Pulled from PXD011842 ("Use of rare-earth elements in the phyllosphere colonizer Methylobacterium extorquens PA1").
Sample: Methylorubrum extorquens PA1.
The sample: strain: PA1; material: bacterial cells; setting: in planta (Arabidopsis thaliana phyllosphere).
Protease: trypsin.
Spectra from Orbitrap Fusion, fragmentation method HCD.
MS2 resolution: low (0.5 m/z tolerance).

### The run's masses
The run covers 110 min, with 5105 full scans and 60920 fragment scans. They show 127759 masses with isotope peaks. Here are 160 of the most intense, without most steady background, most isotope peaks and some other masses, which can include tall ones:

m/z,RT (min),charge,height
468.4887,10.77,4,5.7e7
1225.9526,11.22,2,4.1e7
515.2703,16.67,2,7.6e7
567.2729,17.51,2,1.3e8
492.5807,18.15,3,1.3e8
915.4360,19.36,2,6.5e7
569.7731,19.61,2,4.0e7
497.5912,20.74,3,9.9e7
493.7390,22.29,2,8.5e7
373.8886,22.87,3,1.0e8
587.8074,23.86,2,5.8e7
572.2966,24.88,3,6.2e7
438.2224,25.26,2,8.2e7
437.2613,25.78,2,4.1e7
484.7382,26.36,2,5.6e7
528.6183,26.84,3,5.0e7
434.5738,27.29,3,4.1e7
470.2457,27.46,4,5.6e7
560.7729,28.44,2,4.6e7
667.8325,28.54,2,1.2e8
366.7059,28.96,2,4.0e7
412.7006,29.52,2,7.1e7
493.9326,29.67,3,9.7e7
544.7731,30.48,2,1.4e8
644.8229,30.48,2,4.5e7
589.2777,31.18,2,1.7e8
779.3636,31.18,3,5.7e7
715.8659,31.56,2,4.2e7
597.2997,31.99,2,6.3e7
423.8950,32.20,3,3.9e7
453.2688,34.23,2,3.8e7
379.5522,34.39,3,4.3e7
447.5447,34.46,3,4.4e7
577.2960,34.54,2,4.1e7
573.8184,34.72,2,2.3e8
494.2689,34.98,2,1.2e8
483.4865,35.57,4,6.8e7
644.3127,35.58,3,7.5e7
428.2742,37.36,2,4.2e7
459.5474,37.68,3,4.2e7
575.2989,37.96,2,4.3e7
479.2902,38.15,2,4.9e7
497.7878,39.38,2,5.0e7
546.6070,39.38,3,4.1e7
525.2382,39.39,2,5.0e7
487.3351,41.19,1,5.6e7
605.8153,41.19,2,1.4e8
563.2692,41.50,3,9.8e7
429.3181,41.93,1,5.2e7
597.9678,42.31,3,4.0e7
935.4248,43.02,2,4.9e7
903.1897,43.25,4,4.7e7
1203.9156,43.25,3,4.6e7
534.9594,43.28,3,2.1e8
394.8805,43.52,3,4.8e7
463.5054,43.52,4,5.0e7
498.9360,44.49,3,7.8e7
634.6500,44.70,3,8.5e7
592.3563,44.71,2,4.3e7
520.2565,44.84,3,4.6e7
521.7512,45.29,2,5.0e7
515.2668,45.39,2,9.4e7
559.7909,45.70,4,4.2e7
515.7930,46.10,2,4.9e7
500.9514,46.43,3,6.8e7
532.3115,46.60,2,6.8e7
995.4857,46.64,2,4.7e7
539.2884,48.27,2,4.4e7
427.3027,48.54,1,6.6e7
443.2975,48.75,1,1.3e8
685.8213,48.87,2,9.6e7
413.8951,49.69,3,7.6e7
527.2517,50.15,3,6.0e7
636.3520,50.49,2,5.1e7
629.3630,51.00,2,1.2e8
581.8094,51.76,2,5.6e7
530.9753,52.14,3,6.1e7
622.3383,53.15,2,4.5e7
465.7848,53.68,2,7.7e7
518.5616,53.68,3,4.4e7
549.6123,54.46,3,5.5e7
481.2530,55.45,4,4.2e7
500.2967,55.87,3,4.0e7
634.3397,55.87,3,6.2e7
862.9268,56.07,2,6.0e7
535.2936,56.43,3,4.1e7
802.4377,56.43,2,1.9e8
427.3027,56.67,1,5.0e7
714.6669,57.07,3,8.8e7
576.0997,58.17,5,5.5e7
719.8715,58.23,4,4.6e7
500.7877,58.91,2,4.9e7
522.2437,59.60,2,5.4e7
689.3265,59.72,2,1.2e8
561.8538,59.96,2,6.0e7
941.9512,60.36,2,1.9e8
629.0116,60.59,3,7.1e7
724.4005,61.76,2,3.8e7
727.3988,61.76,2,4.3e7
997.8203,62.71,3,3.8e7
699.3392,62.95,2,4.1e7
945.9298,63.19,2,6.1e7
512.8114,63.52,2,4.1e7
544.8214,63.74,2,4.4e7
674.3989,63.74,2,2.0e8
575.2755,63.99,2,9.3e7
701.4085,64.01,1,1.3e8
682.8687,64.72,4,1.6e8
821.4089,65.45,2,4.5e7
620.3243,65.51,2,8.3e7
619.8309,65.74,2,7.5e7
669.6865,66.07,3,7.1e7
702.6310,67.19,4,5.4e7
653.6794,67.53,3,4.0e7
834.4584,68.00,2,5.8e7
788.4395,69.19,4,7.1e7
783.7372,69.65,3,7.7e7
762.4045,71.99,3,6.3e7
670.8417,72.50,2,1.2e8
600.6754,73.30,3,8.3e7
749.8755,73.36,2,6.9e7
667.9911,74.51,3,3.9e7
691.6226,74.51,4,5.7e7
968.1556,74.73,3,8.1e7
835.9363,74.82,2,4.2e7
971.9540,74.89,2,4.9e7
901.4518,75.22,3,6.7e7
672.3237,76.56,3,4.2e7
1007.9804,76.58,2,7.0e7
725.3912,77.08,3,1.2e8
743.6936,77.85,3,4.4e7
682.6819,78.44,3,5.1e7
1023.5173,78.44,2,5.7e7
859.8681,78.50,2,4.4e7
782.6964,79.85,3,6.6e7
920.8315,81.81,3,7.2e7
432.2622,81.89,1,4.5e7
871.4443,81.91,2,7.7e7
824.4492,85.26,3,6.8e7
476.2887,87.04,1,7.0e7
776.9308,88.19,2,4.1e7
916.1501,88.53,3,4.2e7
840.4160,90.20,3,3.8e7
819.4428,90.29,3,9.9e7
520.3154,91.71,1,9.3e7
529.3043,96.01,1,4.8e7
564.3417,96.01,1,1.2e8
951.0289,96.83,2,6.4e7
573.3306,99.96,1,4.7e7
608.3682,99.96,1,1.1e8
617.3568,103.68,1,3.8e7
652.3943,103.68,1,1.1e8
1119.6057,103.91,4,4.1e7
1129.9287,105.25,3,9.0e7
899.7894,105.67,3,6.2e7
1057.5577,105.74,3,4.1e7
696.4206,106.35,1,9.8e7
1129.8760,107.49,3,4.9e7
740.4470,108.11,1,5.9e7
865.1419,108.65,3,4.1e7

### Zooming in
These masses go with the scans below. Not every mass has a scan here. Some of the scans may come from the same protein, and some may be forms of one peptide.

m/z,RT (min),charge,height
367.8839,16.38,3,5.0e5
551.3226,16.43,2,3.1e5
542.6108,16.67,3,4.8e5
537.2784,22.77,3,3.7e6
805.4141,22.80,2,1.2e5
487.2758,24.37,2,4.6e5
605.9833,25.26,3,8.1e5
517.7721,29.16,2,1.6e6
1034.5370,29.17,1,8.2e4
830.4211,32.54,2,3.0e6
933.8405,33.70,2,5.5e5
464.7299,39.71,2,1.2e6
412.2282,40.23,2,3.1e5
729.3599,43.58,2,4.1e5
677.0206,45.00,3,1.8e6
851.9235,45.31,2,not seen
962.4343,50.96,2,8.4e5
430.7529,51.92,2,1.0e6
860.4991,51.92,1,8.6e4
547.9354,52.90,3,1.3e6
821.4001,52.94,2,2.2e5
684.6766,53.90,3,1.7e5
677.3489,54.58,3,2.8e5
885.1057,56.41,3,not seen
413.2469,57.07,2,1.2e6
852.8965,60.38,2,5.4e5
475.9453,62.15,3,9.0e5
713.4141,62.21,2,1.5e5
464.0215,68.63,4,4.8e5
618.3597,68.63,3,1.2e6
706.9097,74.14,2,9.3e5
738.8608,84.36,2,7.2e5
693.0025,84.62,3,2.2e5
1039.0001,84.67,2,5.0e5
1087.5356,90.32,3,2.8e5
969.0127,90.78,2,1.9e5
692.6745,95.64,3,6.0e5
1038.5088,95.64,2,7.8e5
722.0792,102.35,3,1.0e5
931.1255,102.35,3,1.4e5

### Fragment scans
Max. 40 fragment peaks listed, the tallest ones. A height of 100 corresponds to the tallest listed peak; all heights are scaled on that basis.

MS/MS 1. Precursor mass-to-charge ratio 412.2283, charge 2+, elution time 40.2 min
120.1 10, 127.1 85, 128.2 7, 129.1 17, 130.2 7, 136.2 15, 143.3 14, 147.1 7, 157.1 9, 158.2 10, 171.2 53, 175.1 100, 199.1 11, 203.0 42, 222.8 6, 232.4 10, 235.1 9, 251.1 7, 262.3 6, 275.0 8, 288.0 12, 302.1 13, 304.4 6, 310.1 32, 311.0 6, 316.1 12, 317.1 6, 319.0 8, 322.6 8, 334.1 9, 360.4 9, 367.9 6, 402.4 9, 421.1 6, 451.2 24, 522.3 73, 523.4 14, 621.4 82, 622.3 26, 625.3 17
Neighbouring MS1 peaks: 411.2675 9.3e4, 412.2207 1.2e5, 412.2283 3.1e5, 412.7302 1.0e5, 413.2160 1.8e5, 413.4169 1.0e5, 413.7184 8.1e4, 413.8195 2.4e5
Peptide: AMVAYLR
Assignment confidence: very likely
Other possibilities: -
Marked peaks: imm Y at 136.2 | y1-H2O at 157.1 | y1 or a2 at 175.1 | b2 at 203.0 | b3 at 302.1 | y3 at 451.2 | y4 at 522.3 | y4+i at 523.4 | y5 at 621.4 | y5+i at 622.3

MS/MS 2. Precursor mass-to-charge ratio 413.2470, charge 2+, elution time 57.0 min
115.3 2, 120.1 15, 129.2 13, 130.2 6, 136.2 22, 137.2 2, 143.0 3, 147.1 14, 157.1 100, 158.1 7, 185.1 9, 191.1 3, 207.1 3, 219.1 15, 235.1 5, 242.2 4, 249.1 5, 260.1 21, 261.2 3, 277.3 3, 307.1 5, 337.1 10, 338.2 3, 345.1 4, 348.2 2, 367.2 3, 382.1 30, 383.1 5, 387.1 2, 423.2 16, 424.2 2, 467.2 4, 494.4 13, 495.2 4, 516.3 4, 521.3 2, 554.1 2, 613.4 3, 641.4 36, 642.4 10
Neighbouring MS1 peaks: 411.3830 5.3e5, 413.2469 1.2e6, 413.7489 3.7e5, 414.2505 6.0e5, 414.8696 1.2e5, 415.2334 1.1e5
Peptide: AIFAYLK
Assignment confidence: very likely
Other possibilities: -
Marked peaks: imm F at 120.1 | y1-H2O at 129.2 | imm Y at 136.2 | y1 at 147.1 | a2 at 157.1 | b2 at 185.1 | y2-H2O at 242.2 | y2 at 260.1 | y3 at 423.2 | y3+i at 424.2 | y4 at 494.4 | y4+i at 495.2 | y5 at 641.4 | y5+i at 642.4

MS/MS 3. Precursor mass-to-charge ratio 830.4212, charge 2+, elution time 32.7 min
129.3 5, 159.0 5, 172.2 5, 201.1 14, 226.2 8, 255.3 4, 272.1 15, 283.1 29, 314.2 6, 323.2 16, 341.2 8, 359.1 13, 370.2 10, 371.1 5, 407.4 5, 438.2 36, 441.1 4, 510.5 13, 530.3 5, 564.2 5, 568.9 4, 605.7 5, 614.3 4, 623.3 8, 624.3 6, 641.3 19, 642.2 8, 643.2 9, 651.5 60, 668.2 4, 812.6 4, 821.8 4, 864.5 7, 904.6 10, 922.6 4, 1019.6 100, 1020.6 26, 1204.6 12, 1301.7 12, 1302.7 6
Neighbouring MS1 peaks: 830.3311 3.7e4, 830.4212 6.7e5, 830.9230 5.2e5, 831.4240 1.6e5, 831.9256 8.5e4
Peptide: AEASPGQPPASGATPPKP
Assignment confidence: very likely
Other possibilities: -
Marked peaks: b2 at 201.1 | y2-H2O at 226.2 | b3 at 272.1 | y3-H2O at 323.2 | b4 at 359.1 | y4 or b5-H2O at 438.2 | y11²⁺ at 510.5 | b7-H2O at 623.3 | b7 at 641.3 | b7+i at 642.2 | y14²⁺ at 651.5 | y10 at 922.6 | y11 at 1019.6 | y11+i at 1020.6 | y13 at 1204.6 | y14 at 1301.7

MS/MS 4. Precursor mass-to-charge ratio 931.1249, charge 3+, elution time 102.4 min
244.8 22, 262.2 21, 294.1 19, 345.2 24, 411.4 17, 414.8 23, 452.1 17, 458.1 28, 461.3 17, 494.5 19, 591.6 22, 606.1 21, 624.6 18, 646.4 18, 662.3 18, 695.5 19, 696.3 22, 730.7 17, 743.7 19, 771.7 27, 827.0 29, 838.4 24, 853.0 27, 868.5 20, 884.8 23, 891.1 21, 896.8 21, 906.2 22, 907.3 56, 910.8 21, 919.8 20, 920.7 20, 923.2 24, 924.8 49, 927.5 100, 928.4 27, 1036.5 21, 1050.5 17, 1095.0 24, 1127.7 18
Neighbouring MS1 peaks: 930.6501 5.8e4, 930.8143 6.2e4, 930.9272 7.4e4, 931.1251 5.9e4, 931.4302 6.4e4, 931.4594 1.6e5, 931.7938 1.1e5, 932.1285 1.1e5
Peptide: SDQDAEPLPWPATIGSFGNIAYSQVK
Assignment confidence: very likely
Other possibilities: -
Marked peaks: y4 at 461.3 | b6 at 646.4 | y6 at 695.5 | y16²⁺ at 827.0 | b8-H2O at 838.4 | b17²⁺ at 907.3 | y17²⁺ at 919.8

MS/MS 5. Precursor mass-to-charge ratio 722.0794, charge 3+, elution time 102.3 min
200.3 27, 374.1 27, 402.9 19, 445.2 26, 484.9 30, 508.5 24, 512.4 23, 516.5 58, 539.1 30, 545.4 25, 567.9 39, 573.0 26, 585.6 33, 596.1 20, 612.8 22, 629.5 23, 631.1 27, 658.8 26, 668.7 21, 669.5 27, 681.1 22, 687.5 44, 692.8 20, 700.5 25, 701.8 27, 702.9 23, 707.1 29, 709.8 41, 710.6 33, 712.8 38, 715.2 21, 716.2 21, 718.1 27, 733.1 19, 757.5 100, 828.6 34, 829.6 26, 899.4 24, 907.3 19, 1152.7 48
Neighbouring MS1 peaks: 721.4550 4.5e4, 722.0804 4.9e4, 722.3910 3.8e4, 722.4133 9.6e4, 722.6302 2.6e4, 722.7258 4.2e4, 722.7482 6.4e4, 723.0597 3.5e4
Peptide: no confident match

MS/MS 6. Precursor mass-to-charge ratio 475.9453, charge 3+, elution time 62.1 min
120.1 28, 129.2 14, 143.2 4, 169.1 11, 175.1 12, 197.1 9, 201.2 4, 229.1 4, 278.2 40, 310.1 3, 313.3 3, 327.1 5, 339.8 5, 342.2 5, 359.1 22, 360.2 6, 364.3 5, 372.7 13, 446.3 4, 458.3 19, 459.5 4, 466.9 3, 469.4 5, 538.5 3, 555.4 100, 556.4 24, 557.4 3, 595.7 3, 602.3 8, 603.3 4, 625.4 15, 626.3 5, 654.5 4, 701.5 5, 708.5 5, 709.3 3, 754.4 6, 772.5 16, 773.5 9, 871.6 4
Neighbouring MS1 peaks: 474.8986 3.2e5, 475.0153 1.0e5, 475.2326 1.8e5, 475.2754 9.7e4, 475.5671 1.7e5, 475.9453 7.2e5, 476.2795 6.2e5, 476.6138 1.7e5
Peptide: GLKPNDFVPVLAR
Assignment confidence: near certain
Other possibilities: -
Marked peaks: imm F at 120.1 | a2 at 143.2 | y1 at 175.1 | y2-NH3 at 229.1 | y5²⁺ at 278.2 | b6²⁺ at 313.3 | y3-NH3 at 342.2 | y3 at 359.1 | y3+i at 360.2 | y4 at 458.3 | y5 at 555.4 | y5+i at 556.4 | b6 at 625.4 | y6 at 654.5 | b7-H2O at 754.4 | b7 at 772.5 | b7+i at 773.5 | b8 at 871.6

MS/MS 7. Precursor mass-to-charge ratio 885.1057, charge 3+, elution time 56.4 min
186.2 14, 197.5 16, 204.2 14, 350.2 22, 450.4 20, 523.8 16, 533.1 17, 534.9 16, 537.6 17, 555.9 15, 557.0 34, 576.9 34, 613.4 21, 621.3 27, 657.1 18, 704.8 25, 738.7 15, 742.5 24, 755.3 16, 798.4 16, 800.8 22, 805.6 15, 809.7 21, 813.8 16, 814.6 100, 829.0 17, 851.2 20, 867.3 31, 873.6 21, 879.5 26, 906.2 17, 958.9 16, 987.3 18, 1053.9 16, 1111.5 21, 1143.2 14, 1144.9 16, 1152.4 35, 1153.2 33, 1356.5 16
Peptide: LVHGQC(cam)FATVGAVSNPDHMNISLGK selected as M+1
Assignment confidence: likely
Other possibilities: -
Marked peaks: y2-H2O at 186.2 | y2 at 204.2 | b3 at 350.2 | y8²⁺ at 450.4 | b11-H2O²⁺ at 576.9 | y6-H2O or y11²⁺ at 613.4 | b12²⁺ at 621.3 | y12²⁺ at 657.1 | y18²⁺ at 906.2 | y10 at 1111.5 | y22-H2O²⁺ at 1143.2 | y22²⁺ at 1152.4

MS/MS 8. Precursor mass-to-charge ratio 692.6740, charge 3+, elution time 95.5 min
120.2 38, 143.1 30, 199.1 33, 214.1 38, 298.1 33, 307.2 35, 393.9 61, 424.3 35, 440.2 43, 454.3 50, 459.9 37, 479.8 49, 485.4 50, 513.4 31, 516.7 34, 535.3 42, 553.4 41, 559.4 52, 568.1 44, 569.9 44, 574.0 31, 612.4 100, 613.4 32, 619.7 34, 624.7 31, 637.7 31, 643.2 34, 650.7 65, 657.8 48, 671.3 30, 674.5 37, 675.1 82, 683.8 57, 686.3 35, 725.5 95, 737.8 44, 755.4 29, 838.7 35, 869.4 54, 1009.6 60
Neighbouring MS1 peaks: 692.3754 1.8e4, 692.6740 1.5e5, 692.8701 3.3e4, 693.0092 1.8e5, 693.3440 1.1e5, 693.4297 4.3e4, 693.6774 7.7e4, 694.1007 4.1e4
Peptide: AAAPEAGDDAVVNGLLSAFC(cam)K
Assignment confidence: near certain
Other possibilities: -
Marked peaks: imm F at 120.2 | b2 at 143.1 | y2 at 307.2 | y3 at 454.3 | y5 at 612.4 | y5+i at 613.4 | y6 at 725.5 | b10 at 869.4 | y9 at 1009.6

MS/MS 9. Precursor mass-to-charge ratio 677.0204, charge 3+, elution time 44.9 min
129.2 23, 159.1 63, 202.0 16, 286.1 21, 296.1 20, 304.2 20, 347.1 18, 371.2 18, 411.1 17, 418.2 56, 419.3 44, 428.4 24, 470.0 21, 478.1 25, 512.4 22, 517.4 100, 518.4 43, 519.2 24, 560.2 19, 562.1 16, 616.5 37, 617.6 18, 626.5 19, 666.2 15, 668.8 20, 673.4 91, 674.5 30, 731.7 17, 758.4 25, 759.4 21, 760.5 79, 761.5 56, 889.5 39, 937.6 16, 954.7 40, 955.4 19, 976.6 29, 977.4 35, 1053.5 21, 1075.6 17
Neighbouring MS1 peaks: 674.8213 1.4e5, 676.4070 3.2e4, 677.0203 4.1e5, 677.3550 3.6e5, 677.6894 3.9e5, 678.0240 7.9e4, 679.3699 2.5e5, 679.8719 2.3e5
Peptide: NSWGNKAPVVSESGVVATAR
Assignment confidence: near certain
Other possibilities: -
Marked peaks: imm W at 159.1 | b2 at 202.0 | y3 at 347.1 | b3-NH3 at 371.2 | y4 at 418.2 | b8²⁺ at 428.4 | b9²⁺ at 478.1 | y5 at 517.4 | y5+i at 518.4 | y6 at 616.5 | y6+i at 617.6 | b12-H2O²⁺ at 626.5 | y7 at 673.4 | y7+i at 674.5 | b7 at 758.4 | y8 at 760.5 | y9 at 889.5 | b9-NH3 at 937.6 | b9 at 954.7 | y10 at 976.6 | b10 at 1053.5 | y11 at 1075.6

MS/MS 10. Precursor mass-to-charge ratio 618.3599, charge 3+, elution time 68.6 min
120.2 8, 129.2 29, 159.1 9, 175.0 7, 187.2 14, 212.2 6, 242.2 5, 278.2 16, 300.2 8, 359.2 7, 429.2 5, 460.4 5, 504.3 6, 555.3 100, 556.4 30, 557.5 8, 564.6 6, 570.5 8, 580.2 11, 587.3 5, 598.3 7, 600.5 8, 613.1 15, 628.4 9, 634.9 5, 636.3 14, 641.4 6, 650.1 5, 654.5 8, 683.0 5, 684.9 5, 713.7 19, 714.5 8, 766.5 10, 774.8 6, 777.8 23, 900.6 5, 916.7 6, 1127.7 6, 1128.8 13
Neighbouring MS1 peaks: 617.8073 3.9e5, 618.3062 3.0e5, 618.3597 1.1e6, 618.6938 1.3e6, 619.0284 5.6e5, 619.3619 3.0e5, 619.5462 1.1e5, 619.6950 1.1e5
Relative to scan 6, the neutral mass is about 427.24 Da heavier. Shared peaks include that scan's y1, y3, y5, y5²⁺ and y6.
Peptide: DALKGLKPNDFVPVLAR
Assignment confidence: near certain
Other possibilities: -
Marked peaks: imm F at 120.2 | a2 at 159.1 | y1 at 175.0 | b2 at 187.2 | y5²⁺ at 278.2 | b3 at 300.2 | y3 at 359.2 | y5 at 555.3 | y5+i at 556.4 | y10²⁺ at 564.6 | y16³⁺ at 580.2 | b6 at 598.3 | b11²⁺ at 600.5 | y11²⁺ at 628.4 | b12²⁺ at 650.1 | y6 at 654.5 | y12²⁺ at 684.9 | y13²⁺ at 713.7 | y14²⁺ at 777.8 | y8 at 916.7 | y10 at 1127.7

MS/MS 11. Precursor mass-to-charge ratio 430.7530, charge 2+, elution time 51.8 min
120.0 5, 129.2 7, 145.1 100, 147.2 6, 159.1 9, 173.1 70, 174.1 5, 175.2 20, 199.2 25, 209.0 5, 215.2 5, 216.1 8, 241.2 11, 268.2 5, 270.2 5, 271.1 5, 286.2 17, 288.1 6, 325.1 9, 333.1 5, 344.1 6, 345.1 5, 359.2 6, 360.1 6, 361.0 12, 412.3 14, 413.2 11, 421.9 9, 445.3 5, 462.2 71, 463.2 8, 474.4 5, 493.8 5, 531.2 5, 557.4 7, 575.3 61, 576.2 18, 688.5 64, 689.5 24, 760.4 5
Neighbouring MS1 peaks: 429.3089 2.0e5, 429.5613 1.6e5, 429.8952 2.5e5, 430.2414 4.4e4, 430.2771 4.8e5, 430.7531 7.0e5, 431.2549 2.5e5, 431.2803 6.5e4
Peptide: TALITWR
Assignment confidence: near certain
Other possibilities: -
Marked peaks: a2 at 145.1 | imm W at 159.1 | b2 at 173.1 | y1 at 175.2 | b3-H2O at 268.2 | b3 at 286.2 | y4²⁺ at 288.1 | prec-H2O²⁺ at 421.9 | y3-NH3 at 445.3 | y3 at 462.2 | y3+i at 463.2 | y4-H2O at 557.4 | y4 at 575.3 | y4+i at 576.2 | y5 at 688.5 | y5+i at 689.5

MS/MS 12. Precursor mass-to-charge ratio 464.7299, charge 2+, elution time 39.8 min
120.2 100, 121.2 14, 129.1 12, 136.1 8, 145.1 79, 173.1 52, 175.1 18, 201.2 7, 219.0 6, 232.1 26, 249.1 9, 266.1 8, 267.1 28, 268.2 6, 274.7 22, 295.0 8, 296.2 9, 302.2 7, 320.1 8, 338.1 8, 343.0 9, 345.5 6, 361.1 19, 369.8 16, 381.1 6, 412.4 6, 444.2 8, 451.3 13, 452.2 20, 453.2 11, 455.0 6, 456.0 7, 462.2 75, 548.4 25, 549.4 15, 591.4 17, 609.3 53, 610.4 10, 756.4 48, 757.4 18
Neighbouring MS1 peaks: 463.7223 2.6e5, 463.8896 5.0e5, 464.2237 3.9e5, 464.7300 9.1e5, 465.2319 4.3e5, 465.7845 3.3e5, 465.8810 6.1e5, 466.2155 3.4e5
Peptide: TAFFTEGR
Assignment confidence: near certain
Other possibilities: -
Marked peaks: imm F at 120.2 | a2 at 145.1 | b2 at 173.1 | y1 at 175.1 | y2 at 232.1 | b3-H2O at 302.2 | b3 at 320.1 | y3 at 361.1 | y6-H2O²⁺ at 369.8 | y4-H2O at 444.2 | y4 at 462.2 | y5 at 609.3 | y5+i at 610.4 | y6 at 756.4 | y6+i at 757.4

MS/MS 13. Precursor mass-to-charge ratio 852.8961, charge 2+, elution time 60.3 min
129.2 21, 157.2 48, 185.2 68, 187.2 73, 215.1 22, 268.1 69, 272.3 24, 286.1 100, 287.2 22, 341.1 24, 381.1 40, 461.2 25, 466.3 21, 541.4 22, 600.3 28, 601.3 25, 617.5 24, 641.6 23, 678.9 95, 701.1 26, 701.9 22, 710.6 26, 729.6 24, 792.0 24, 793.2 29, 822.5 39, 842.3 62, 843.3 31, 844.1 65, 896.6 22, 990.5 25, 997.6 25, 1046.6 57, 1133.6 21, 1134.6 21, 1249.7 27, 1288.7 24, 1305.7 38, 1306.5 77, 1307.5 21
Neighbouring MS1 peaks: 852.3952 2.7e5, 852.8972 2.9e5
Peptide: unidentified

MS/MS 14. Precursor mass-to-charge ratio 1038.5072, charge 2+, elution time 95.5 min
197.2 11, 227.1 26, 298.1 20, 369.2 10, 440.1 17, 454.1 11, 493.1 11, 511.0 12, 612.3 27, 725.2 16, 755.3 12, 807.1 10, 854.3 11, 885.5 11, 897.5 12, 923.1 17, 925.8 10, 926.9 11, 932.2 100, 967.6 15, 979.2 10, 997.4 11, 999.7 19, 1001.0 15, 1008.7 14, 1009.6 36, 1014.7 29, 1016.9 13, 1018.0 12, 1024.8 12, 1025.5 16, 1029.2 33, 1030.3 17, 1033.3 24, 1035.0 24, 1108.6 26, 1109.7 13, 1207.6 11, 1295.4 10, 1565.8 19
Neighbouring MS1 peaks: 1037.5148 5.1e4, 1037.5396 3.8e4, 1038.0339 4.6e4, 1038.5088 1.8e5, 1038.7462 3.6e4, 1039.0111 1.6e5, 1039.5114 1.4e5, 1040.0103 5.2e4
The same neutral mass as scan 8, at another charge and at about the same time. The peaks in common include scan 8's y3, y5 and y9.
Peptide: AAAPEAGDDAVVNGLLSAFC(cam)K
Assignment confidence: near certain
Other possibilities: -
Marked peaks: y3 at 454.1 | y5 at 612.3 | y18-H2O²⁺ at 923.1 | y18²⁺ at 932.2 | y19²⁺ at 967.6 | y9 at 1009.6 | prec-H2O²⁺ at 1029.2 | y10 at 1108.6 | y10+i at 1109.7 | y11 at 1207.6 | y15 at 1565.8

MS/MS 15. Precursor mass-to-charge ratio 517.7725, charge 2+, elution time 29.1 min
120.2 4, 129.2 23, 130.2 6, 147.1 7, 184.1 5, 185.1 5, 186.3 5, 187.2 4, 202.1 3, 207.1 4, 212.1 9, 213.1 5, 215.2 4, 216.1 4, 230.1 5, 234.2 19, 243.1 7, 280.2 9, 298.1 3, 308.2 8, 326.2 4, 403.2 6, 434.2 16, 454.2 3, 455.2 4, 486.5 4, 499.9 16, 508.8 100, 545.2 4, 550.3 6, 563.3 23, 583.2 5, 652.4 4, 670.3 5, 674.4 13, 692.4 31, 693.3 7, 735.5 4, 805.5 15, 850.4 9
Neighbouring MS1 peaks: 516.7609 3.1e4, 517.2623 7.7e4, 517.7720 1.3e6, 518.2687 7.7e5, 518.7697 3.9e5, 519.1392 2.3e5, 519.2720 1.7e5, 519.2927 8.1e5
Peptide: QTIEESLSK
Assignment confidence: near certain
Other possibilities: -
Marked peaks: y1-H2O at 129.2 | y1 at 147.1 | a2 at 202.1 | b2-H2O at 212.1 | b2 at 230.1 | y2 at 234.2 | b3-NH3 at 326.2 | y7²⁺ at 403.2 | y4 at 434.2 | b4-H2O at 454.2 | b4-NH3 at 455.2 | prec-H2O²⁺ at 508.8 | y5-H2O at 545.2 | y5 at 563.3 | b5-H2O at 583.2 | b6-H2O at 670.3 | y6-H2O at 674.4 | y6 at 692.4 | y6+i at 693.3 | y7 at 805.5

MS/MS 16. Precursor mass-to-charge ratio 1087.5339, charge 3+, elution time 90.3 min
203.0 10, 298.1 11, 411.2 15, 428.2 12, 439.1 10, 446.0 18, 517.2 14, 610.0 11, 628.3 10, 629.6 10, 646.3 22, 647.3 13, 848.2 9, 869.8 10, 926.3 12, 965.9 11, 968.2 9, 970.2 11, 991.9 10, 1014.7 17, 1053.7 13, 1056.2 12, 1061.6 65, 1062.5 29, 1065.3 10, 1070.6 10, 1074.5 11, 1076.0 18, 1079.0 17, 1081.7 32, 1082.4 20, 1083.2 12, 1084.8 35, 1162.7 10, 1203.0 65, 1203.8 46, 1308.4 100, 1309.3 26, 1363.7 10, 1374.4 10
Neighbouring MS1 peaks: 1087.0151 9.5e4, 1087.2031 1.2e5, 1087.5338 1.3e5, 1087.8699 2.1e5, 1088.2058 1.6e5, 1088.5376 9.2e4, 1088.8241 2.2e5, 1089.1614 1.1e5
Peptide: SDQDAEPLPWPATIGSFGN(deam)IAYSQVKNPEK
Assignment confidence: long shot
Other possibilities: SDQDAEPLPWPATIGSFGNIAYSQVKN(deam)PEK (long shot)
These differ only in where the modification sits.
Marked peaks for the leading candidate: b2 at 203.0 | b4-H2O at 428.2 | b4 at 446.0 | b5 at 517.2 | b6-H2O at 628.3 | b6 at 646.3 | y20²⁺ at 1061.6 | y9-H2O at 1074.5 | b21-H2O²⁺ at 1076.0 | prec-H2O³⁺ at 1081.7 | b21²⁺ at 1084.8 | y22²⁺ at 1203.0 | y24²⁺ at 1308.4 | y25-H2O²⁺ at 1363.7

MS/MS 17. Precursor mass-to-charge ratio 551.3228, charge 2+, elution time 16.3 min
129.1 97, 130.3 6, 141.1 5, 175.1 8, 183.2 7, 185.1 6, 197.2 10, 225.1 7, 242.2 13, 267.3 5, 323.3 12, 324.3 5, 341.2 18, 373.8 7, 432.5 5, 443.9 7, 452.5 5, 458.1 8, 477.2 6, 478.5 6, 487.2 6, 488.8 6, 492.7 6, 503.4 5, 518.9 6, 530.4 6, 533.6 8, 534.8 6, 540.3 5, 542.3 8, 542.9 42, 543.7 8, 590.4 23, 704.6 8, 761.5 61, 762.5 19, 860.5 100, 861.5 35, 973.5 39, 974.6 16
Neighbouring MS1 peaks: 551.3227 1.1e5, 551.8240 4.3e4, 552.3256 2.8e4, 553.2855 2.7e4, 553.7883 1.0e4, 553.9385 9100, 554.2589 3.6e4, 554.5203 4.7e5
Peptide: KLVGNSSLAGR
Assignment confidence: near certain
Other possibilities: -
Marked peaks: y1 at 175.1 | b2-NH3 at 225.1 | b2 at 242.2 | b3-H2O at 323.3 | b3 at 341.2 | y10²⁺ at 487.2 | y5 at 503.4 | prec-H2O²⁺ at 542.3 | y6 at 590.4 | y7 at 704.6 | y8 at 761.5 | y8+i at 762.5 | y9 at 860.5 | y9+i at 861.5 | y10 at 973.5 | y10+i at 974.6

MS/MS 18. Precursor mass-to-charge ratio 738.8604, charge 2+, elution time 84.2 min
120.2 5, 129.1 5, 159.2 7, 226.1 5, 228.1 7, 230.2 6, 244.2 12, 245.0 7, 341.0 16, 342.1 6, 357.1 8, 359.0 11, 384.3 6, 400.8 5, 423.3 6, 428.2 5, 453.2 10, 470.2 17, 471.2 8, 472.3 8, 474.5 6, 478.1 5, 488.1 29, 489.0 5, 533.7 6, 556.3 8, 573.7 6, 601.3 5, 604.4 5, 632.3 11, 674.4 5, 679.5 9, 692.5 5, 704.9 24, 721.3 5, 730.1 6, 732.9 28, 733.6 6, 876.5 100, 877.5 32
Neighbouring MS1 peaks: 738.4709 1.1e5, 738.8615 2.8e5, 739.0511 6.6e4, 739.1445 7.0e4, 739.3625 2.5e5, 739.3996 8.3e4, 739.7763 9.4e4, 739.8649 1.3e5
Peptide: EDNEIPFPFNVR
Assignment confidence: very likely
Other possibilities: -
Marked peaks: b2 at 245.0 | b3-H2O at 341.0 | b3 at 359.0 | b4-H2O at 470.2 | b4 at 488.1 | b4+i at 489.0 | b5 at 601.3 | y5 at 632.3 | y11²⁺ at 674.4 | y7 at 876.5 | y7+i at 877.5

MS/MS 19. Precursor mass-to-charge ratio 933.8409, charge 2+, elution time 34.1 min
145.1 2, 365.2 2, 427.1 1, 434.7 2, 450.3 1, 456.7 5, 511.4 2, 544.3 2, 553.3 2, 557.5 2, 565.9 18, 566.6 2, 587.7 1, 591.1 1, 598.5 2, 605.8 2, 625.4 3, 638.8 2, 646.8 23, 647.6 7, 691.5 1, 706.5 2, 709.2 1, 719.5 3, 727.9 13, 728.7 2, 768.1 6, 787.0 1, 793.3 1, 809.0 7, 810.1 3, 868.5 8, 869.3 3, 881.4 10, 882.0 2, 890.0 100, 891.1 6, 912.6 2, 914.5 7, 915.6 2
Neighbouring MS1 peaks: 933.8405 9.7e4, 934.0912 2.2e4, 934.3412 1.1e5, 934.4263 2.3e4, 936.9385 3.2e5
Peptide: no confident match

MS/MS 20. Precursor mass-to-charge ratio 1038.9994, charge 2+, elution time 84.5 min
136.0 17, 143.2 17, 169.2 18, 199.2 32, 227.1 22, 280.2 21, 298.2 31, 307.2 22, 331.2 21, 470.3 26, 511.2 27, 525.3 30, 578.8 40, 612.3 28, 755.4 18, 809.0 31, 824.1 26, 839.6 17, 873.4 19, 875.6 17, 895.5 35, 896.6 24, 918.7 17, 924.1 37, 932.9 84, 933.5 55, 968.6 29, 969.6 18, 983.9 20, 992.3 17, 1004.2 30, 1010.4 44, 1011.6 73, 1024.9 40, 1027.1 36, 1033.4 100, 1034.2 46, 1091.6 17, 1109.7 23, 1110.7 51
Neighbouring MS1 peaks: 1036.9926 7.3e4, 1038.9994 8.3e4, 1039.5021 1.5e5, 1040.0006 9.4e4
Compared with scan 8, this peptide measures about 0.98 Da heavier. Shared peaks include scan 8's b2, y2 and y5.
Peptide: AAAPEAGDDAVVN(deam)GLLSAFC(cam)K
Assignment confidence: very likely
Other possibilities: -
Marked peaks: b2 at 143.2 | y2 at 307.2 | b6 at 511.2 | y4 at 525.3 | y5 at 612.3 | y14²⁺ at 755.4 | y8 at 895.5 | y8+i at 896.6 | y18²⁺ at 932.9 | b11 at 968.6 | b11+i at 969.6 | y9 at 1010.4 | y10-H2O at 1091.6 | y10 at 1109.7

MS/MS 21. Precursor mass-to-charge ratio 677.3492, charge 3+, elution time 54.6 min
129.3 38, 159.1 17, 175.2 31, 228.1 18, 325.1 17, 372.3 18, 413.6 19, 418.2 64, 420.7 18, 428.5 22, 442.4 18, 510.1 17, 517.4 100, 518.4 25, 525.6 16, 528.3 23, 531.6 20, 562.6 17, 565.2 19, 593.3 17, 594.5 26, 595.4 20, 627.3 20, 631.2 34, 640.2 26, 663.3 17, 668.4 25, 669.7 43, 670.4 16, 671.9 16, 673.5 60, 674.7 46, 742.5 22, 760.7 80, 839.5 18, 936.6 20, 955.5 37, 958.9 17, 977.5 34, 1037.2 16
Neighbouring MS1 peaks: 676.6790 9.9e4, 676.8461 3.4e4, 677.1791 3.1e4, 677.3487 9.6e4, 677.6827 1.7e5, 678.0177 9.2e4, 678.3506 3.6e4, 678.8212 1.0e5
Against scan 9, this peptide measures about 0.99 Da heavier. Recurring here: scan 9's y4, y5, y7 and y8.
Peptide: N(deam)SWGNKAPVVSESGVVATAR
Assignment confidence: toss-up
Other possibilities: NSWGN(deam)KAPVVSESGVVATAR (long shot)
These differ only in where the modification sits.
Marked peaks for the leading candidate: imm W at 159.1 | y1 at 175.2 | y4 at 418.2 | y5 at 517.4 | y5+i at 518.4 | b11-H2O²⁺ at 562.6 | b6-H2O or b13-H2O²⁺ at 670.4 | y14²⁺ at 671.9 | y7 at 673.5 | y8 at 760.7 | b8-NH3 at 839.5 | b9 at 955.5

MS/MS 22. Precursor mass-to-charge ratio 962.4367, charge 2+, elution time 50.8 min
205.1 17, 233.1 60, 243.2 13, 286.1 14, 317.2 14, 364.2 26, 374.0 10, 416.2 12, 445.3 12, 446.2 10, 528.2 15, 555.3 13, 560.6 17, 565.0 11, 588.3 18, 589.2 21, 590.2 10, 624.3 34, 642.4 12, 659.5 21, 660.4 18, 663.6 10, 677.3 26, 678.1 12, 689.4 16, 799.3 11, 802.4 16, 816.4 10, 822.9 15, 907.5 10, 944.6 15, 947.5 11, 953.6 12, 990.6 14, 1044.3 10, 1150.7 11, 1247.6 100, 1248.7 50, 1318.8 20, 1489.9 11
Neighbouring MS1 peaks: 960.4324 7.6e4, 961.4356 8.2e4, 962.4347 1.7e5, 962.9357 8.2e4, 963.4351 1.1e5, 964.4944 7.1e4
Peptide: TMMAGNAPC(cam)STIENEGLK
Assignment confidence: near certain
Other possibilities: -
Marked peaks: a2 at 205.1 | b2 at 233.1 | y2-NH3 at 243.2 | y3 at 317.2 | b3 at 364.2 | y5 at 560.6 | b6-H2O at 588.3 | b6-NH3 at 589.2 | b6-NH3+i at 590.2 | y11²⁺ at 624.3 | b7-H2O at 659.5 | b7 at 677.3 | y6 at 689.4 | y7 at 802.4 | prec-H2O²⁺ at 953.6 | y9 at 990.6 | y10 at 1150.7 | y11 at 1247.6 | y11+i at 1248.7 | y12 at 1318.8 | y14 at 1489.9

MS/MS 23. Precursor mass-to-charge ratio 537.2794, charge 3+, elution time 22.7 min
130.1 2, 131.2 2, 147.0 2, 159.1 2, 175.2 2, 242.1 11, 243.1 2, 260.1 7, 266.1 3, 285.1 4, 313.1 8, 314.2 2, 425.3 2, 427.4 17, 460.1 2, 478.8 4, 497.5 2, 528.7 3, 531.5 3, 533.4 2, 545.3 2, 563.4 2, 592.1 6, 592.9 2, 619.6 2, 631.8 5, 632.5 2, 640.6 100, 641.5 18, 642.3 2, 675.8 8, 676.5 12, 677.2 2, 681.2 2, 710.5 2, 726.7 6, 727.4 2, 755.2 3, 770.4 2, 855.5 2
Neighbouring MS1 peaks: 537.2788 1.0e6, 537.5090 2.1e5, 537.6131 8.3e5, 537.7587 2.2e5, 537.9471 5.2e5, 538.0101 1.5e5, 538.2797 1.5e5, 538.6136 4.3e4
Peptide: TGTAPGNRPGVAAGPMR
Assignment confidence: near certain
Other possibilities: -
Marked peaks: b2 at 159.1 | b3-H2O at 242.1 | b3 at 260.1 | y5²⁺ at 266.1 | b4-H2O at 313.1 | y12²⁺ at 592.1 | y13²⁺ at 640.6 | y14²⁺ at 675.8 | y15²⁺ at 726.7 | y9 at 855.5

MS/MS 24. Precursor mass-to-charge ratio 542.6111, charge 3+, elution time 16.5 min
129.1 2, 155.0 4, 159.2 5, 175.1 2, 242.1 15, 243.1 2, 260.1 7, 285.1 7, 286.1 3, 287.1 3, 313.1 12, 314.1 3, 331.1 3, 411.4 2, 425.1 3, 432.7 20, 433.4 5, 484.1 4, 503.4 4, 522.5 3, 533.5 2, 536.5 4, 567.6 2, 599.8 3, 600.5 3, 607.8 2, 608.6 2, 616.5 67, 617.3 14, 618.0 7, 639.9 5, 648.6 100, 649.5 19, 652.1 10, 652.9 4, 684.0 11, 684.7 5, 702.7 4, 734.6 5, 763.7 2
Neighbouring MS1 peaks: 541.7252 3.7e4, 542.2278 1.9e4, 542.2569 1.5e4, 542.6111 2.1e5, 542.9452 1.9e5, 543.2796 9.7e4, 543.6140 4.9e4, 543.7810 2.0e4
Compared with scan 23, the neutral mass is about 16.00 Da heavier. The peaks in common include scan 23's b2 and b3. Shifted by that mass, divided by the ion's charge: scan 23's y12²⁺ to 599.8, y13²⁺ to 648.6, y14²⁺ to 684.0.
Peptide: TGTAPGNRPGVAAGPM(ox)R
Assignment confidence: very likely
Other possibilities: -
Marked peaks: b2 at 159.2 | y1 at 175.1 | b3-H2O at 242.1 | b3 at 260.1 | b4-H2O at 313.1 | b4 at 331.1 | y13³⁺ at 432.7 | y12²⁺ at 599.8 | y13²⁺ at 648.6 | y14²⁺ at 684.0

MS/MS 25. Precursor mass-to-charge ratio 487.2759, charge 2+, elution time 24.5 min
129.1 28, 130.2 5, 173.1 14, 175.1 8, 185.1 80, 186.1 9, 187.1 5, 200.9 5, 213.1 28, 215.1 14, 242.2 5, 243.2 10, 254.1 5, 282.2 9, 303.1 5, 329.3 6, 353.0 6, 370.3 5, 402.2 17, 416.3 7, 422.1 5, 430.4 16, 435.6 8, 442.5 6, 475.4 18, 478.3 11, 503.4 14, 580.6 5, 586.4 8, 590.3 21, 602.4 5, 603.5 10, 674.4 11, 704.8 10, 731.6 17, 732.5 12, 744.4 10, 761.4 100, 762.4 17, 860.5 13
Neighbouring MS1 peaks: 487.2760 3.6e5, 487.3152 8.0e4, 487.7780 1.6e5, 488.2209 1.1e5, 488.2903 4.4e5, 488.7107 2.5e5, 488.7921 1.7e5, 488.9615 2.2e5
Compared with scan 17, this peptide measures about 128.09 Da lighter. The peaks in common include scan 17's y1, y5, y6, y8 and y9. Moved by the same mass: that scan's b3 to 213.1 (b2 here).
Peptide: LVGNSSLAGR
Assignment confidence: near certain
Other possibilities: -
Marked peaks: y1 at 175.1 | a2 at 185.1 | b2 at 213.1 | a3 at 242.2 | y3 at 303.1 | y7²⁺ at 353.0 | y4 at 416.3 | prec-H2O²⁺ at 478.3 | y5 at 503.4 | y6 at 590.3 | y8-NH3 at 744.4 | y8 at 761.4 | y8+i at 762.4 | y9 at 860.5

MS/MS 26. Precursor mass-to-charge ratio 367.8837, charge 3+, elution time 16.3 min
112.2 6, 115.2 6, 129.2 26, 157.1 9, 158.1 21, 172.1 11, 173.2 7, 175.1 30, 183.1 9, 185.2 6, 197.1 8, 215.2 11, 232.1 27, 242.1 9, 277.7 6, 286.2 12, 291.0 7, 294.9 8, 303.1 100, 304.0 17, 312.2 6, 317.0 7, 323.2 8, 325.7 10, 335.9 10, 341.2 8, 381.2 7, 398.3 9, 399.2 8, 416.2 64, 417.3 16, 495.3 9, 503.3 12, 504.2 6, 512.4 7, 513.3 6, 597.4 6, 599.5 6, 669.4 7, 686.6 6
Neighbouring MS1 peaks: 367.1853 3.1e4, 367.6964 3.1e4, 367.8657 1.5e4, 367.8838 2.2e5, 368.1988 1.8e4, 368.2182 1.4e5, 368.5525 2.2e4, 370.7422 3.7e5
Same neutral mass as scan 17, at another charge and at about the same time. The peaks in common include that scan's b2, b3, y1 and y5.
Peptide: KLVGNSSLAGR
Assignment confidence: near certain
Other possibilities: -
Marked peaks: y1-H2O at 157.1 | y1-NH3 at 158.1 | y1 at 175.1 | y2-NH3 at 215.2 | y2 at 232.1 | b2 at 242.1 | y3-NH3 at 286.2 | y3 at 303.1 | b3-H2O at 323.2 | b3 at 341.2 | b4 at 398.3 | y4 at 416.2 | y4+i at 417.3 | y5 at 503.3 | b5 at 512.4

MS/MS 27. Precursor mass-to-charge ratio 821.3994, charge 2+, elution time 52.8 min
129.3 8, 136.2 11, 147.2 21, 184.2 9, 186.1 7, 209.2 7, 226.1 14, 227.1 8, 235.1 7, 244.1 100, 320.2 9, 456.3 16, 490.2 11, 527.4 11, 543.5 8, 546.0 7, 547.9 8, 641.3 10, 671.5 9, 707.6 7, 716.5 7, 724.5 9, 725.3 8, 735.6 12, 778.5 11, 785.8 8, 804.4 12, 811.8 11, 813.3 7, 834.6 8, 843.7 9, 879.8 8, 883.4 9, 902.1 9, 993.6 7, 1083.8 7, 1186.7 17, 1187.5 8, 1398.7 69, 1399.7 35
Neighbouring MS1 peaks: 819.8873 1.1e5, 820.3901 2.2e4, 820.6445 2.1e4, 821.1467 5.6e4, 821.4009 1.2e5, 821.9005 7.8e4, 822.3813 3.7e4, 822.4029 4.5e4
Peptide: TAFFTEGRFEPDPK
Assignment confidence: very likely
Other possibilities: -
Marked peaks: y1-H2O at 129.3 | y1 at 147.2 | y2 at 244.1 | b3 at 320.2 | y4 at 456.3 | y12²⁺ at 735.6 | b10 at 1186.7 | b12 at 1398.7 | b12+i at 1399.7

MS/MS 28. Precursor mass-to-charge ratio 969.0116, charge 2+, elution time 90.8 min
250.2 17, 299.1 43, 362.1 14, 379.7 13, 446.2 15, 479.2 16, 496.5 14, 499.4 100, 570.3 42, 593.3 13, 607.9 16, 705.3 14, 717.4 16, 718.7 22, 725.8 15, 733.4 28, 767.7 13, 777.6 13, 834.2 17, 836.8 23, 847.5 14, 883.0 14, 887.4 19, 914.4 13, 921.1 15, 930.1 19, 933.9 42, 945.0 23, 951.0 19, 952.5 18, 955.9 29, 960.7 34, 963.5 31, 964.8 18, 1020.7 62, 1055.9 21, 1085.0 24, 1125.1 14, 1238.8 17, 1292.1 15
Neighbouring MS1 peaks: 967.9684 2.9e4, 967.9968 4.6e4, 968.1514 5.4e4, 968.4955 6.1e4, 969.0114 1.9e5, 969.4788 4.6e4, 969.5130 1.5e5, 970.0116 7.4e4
Peptide: NALFLDGSVSSLYAPGLGR
Assignment confidence: very likely
Other possibilities: -
Marked peaks: b3 at 299.1 | b4 at 446.2 | y5 at 499.4 | y6 at 570.3 | y7 at 733.4 | y9 at 933.9 | y10 at 1020.7

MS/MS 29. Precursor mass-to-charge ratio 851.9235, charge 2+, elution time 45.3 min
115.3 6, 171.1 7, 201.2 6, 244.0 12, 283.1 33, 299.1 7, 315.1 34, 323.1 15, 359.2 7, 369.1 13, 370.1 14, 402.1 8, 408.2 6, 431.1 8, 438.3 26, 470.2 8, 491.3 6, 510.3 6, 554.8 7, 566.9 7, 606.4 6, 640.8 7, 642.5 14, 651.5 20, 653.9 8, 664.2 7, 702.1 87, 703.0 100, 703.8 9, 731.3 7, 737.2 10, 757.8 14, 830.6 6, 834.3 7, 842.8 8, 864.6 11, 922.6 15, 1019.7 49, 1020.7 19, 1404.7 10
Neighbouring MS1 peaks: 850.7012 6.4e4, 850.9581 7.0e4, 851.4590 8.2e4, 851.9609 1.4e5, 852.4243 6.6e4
Peptide: (carb)-AEASPGQPPASGATPPKP
Assignment confidence: long shot
Other possibilities: -
Marked peaks: b1 at 115.3 | b2 or y2 at 244.0 | b3 at 315.1 | y3-H2O at 323.1 | b4 at 402.1 | y4 at 438.3 | y11²⁺ at 510.3 | y14-H2O²⁺ at 642.5 | y14²⁺ at 651.5 | prec-H2O²⁺ at 842.8 | y10 at 922.6 | y11 at 1019.7 | y11+i at 1020.7

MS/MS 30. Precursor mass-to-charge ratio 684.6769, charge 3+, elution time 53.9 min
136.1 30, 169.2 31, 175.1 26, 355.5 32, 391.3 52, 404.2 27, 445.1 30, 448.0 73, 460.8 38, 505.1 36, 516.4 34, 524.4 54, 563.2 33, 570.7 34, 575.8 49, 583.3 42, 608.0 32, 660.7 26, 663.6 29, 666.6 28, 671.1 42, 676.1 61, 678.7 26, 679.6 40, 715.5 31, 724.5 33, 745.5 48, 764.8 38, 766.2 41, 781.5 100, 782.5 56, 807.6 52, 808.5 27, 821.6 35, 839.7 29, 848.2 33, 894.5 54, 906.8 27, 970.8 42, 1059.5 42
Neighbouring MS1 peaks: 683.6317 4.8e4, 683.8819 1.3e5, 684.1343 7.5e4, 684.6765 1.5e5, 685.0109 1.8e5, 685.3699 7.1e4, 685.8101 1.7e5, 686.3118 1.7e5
Peptide: LRPNDNALVGYDTVDYAR
Assignment confidence: near certain
Other possibilities: -
Marked peaks: imm Y at 136.1 | y1 at 175.1 | y3-H2O or b7²⁺ at 391.3 | b8²⁺ at 448.0 | y4 at 524.4 | prec-H2O³⁺ at 678.7 | b13²⁺ at 715.5 | y6 at 724.5 | b14²⁺ at 764.8 | b7 at 781.5 | b7+i at 782.5 | y7 at 839.7 | b8 at 894.5 | y9 at 1059.5

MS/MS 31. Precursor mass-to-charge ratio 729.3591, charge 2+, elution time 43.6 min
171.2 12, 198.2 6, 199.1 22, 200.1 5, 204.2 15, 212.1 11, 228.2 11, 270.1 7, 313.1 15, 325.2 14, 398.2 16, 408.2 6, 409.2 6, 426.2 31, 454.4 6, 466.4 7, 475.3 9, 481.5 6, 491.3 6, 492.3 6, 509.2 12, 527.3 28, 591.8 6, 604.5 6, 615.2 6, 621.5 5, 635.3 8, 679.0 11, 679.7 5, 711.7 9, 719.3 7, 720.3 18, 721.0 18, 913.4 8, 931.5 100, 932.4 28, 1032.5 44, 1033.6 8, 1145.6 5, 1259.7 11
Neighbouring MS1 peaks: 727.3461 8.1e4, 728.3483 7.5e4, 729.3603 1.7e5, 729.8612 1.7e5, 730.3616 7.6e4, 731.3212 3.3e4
Peptide: TPNLTPDDETGIGK
Assignment confidence: near certain
Other possibilities: -
Marked peaks: a2 at 171.2 | b2 at 199.1 | y2 at 204.2 | b3 at 313.1 | a4 at 398.2 | b4-H2O at 408.2 | b4 at 426.2 | y9²⁺ at 466.4 | y5 at 475.3 | b5-H2O at 509.2 | b5 at 527.3 | y6 at 604.5 | y12-H2O²⁺ at 621.5 | y13²⁺ at 679.0 | y7 at 719.3 | prec-H2O²⁺ at 720.3 | y9-H2O at 913.4 | y9 at 931.5 | y9+i at 932.4 | y10 at 1032.5 | y10+i at 1033.6 | y11 at 1145.6 | y12 at 1259.7

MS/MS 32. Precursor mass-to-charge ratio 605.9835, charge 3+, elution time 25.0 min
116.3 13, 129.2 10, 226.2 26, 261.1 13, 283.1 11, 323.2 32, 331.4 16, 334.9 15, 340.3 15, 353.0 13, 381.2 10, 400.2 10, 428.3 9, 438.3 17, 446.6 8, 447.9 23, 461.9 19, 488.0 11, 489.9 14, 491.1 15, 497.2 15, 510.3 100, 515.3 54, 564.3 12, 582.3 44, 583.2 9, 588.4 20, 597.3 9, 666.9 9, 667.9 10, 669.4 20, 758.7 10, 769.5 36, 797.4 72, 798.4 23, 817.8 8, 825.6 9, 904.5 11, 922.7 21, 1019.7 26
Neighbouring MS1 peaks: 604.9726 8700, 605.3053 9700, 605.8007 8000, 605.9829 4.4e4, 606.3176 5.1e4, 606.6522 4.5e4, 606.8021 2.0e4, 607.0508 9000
Against scan 3, the neutral mass is about 156.10 Da heavier. The peaks in common include that scan's y10, y11 and y11²⁺. Shifted by that mass: scan 3's b3 to 428.3 (b4 here), b4 to 515.3 (b5 here), b7 to 797.4 (b8 here).
Peptide: RAEASPGQPPASGATPPKP
Assignment confidence: very likely
Other possibilities: -
Marked peaks: a1 at 129.2 | y2-H2O at 226.2 | y3-H2O at 323.2 | b4 at 428.3 | y4 at 438.3 | b9²⁺ at 447.9 | y10²⁺ at 461.9 | y11²⁺ at 510.3 | b5 at 515.3 | b7 at 669.4 | b8 at 797.4 | b8+i at 798.4 | y9 at 825.6 | y10 at 922.7 | y11 at 1019.7

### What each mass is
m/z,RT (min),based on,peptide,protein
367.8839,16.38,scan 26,KLVGNSSLAGR,"Putative cytochrome c, putative exported protein (A0A2N9AHZ0)"
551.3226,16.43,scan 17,KLVGNSSLAGR,"Putative cytochrome c, putative exported protein (A0A2N9AHZ0)"
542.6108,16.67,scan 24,TGTAPGNRPGVAAGPM(ox)R,"Putative cytochrome c, putative exported protein (A0A2N9AHZ0)"
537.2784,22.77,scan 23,TGTAPGNRPGVAAGPMR,"Putative cytochrome c, putative exported protein (A0A2N9AHZ0)"
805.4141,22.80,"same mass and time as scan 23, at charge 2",TGTAPGNRPGVAAGPMR,"Putative cytochrome c, putative exported protein (A0A2N9AHZ0)"
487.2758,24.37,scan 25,LVGNSSLAGR,"Putative cytochrome c, putative exported protein (A0A2N9AHZ0)"
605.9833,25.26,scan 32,RAEASPGQPPASGATPPKP,"a variant or close relative of Putative cytochrome c, putative exported protein (A0A2N9AHZ0)"
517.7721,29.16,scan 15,QTIEESLSK,"Putative cytochrome c, putative exported protein (A0A2N9AHZ0)"
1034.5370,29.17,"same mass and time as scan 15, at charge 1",QTIEESLSK,"Putative cytochrome c, putative exported protein (A0A2N9AHZ0)"
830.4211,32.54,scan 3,AEASPGQPPASGATPPKP,"a variant or close relative of Putative cytochrome c, putative exported protein (A0A2N9AHZ0)"
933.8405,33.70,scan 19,not assigned,-
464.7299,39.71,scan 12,TAFFTEGR,"Putative cytochrome c, putative exported protein (A0A2N9AHZ0)"
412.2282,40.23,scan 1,AMVAYLR,"Putative cytochrome c, putative exported protein (A0A2N9AHZ0)"
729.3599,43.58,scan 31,TPNLTPDDETGIGK,"Putative cytochrome c, putative exported protein (A0A2N9AHZ0)"
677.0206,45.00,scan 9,NSWGNKAPVVSESGVVATAR,"Putative cytochrome c, putative exported protein (A0A2N9AHZ0)"
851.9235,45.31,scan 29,(carb)-AEASPGQPPASGATPPKP (only a guess),"a variant or close relative of Putative cytochrome c, putative exported protein (A0A2N9AHZ0), if the peptide is right"
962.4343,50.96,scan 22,TMMAGNAPC(cam)STIENEGLK,"Putative cytochrome c, putative exported protein (A0A2N9AHZ0)"
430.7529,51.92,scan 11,TALITWR,"Putative cytochrome c, putative exported protein (A0A2N9AHZ0)"
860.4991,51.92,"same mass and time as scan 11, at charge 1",TALITWR,"Putative cytochrome c, putative exported protein (A0A2N9AHZ0)"
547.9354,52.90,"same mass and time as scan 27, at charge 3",TAFFTEGRFEPDPK,"Putative cytochrome c, putative exported protein (A0A2N9AHZ0)"
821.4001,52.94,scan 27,TAFFTEGRFEPDPK,"Putative cytochrome c, putative exported protein (A0A2N9AHZ0)"
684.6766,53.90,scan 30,LRPNDNALVGYDTVDYAR,DeoR/GlpR transcriptional regulator (A0A1P8QIQ2)
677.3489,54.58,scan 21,N(deam)SWGNKAPVVSESGVVATAR (site uncertain),"Putative cytochrome c, putative exported protein (A0A2N9AHZ0)"
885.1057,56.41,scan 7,LVHGQC(cam)FATVGAVSNPDHMNISLGK selected as M+1 (uncertain),"rplB, if the peptide is right"
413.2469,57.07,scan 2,AIFAYLK,"Putative cytochrome c, putative exported protein (A0A2N9AHZ0)"
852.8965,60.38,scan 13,not assigned,-
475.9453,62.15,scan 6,GLKPNDFVPVLAR,"Putative cytochrome c, putative exported protein (A0A2N9AHZ0)"
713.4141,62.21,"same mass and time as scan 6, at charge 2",GLKPNDFVPVLAR,"Putative cytochrome c, putative exported protein (A0A2N9AHZ0)"
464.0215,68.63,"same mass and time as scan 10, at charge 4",DALKGLKPNDFVPVLAR,"Putative cytochrome c, putative exported protein (A0A2N9AHZ0)"
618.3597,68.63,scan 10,DALKGLKPNDFVPVLAR,"Putative cytochrome c, putative exported protein (A0A2N9AHZ0)"
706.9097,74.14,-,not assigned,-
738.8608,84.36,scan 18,EDNEIPFPFNVR,"Putative cytochrome c, putative exported protein (A0A2N9AHZ0)"
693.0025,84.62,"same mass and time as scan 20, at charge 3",AAAPEAGDDAVVN(deam)GLLSAFC(cam)K,"Putative cytochrome c, putative exported protein (A0A2N9AHZ0)"
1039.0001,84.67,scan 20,AAAPEAGDDAVVN(deam)GLLSAFC(cam)K,"Putative cytochrome c, putative exported protein (A0A2N9AHZ0)"
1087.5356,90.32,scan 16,SDQDAEPLPWPATIGSFGN(deam)IAYSQVKNPEK (only a guess),"Putative cytochrome c, putative exported protein (A0A2N9AHZ0), if the peptide is right"
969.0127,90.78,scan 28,NALFLDGSVSSLYAPGLGR,Phosphodiester glycosidase family protein (A0AAX3WL69)
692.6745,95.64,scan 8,AAAPEAGDDAVVNGLLSAFC(cam)K,"Putative cytochrome c, putative exported protein (A0A2N9AHZ0)"
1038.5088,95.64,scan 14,AAAPEAGDDAVVNGLLSAFC(cam)K,"Putative cytochrome c, putative exported protein (A0A2N9AHZ0)"
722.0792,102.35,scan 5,not assigned,-
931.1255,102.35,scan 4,SDQDAEPLPWPATIGSFGNIAYSQVK,"Putative cytochrome c, putative exported protein (A0A2N9AHZ0)"

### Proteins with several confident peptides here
- Scans 1, 2, 3, 4, 6, 8, 9, 10, 11, 12, 14, 15, 17, 18, 20, 21, 22, 23, 24, 25, 26, 27, 31 and 32: 19 peptides of Putative cytochrome c, putative exported protein (TK0001_0364, A0A2N9AHZ0, Methylorubrum extorquens) or of its close relatives. Scans 16 and 29 may belong here too.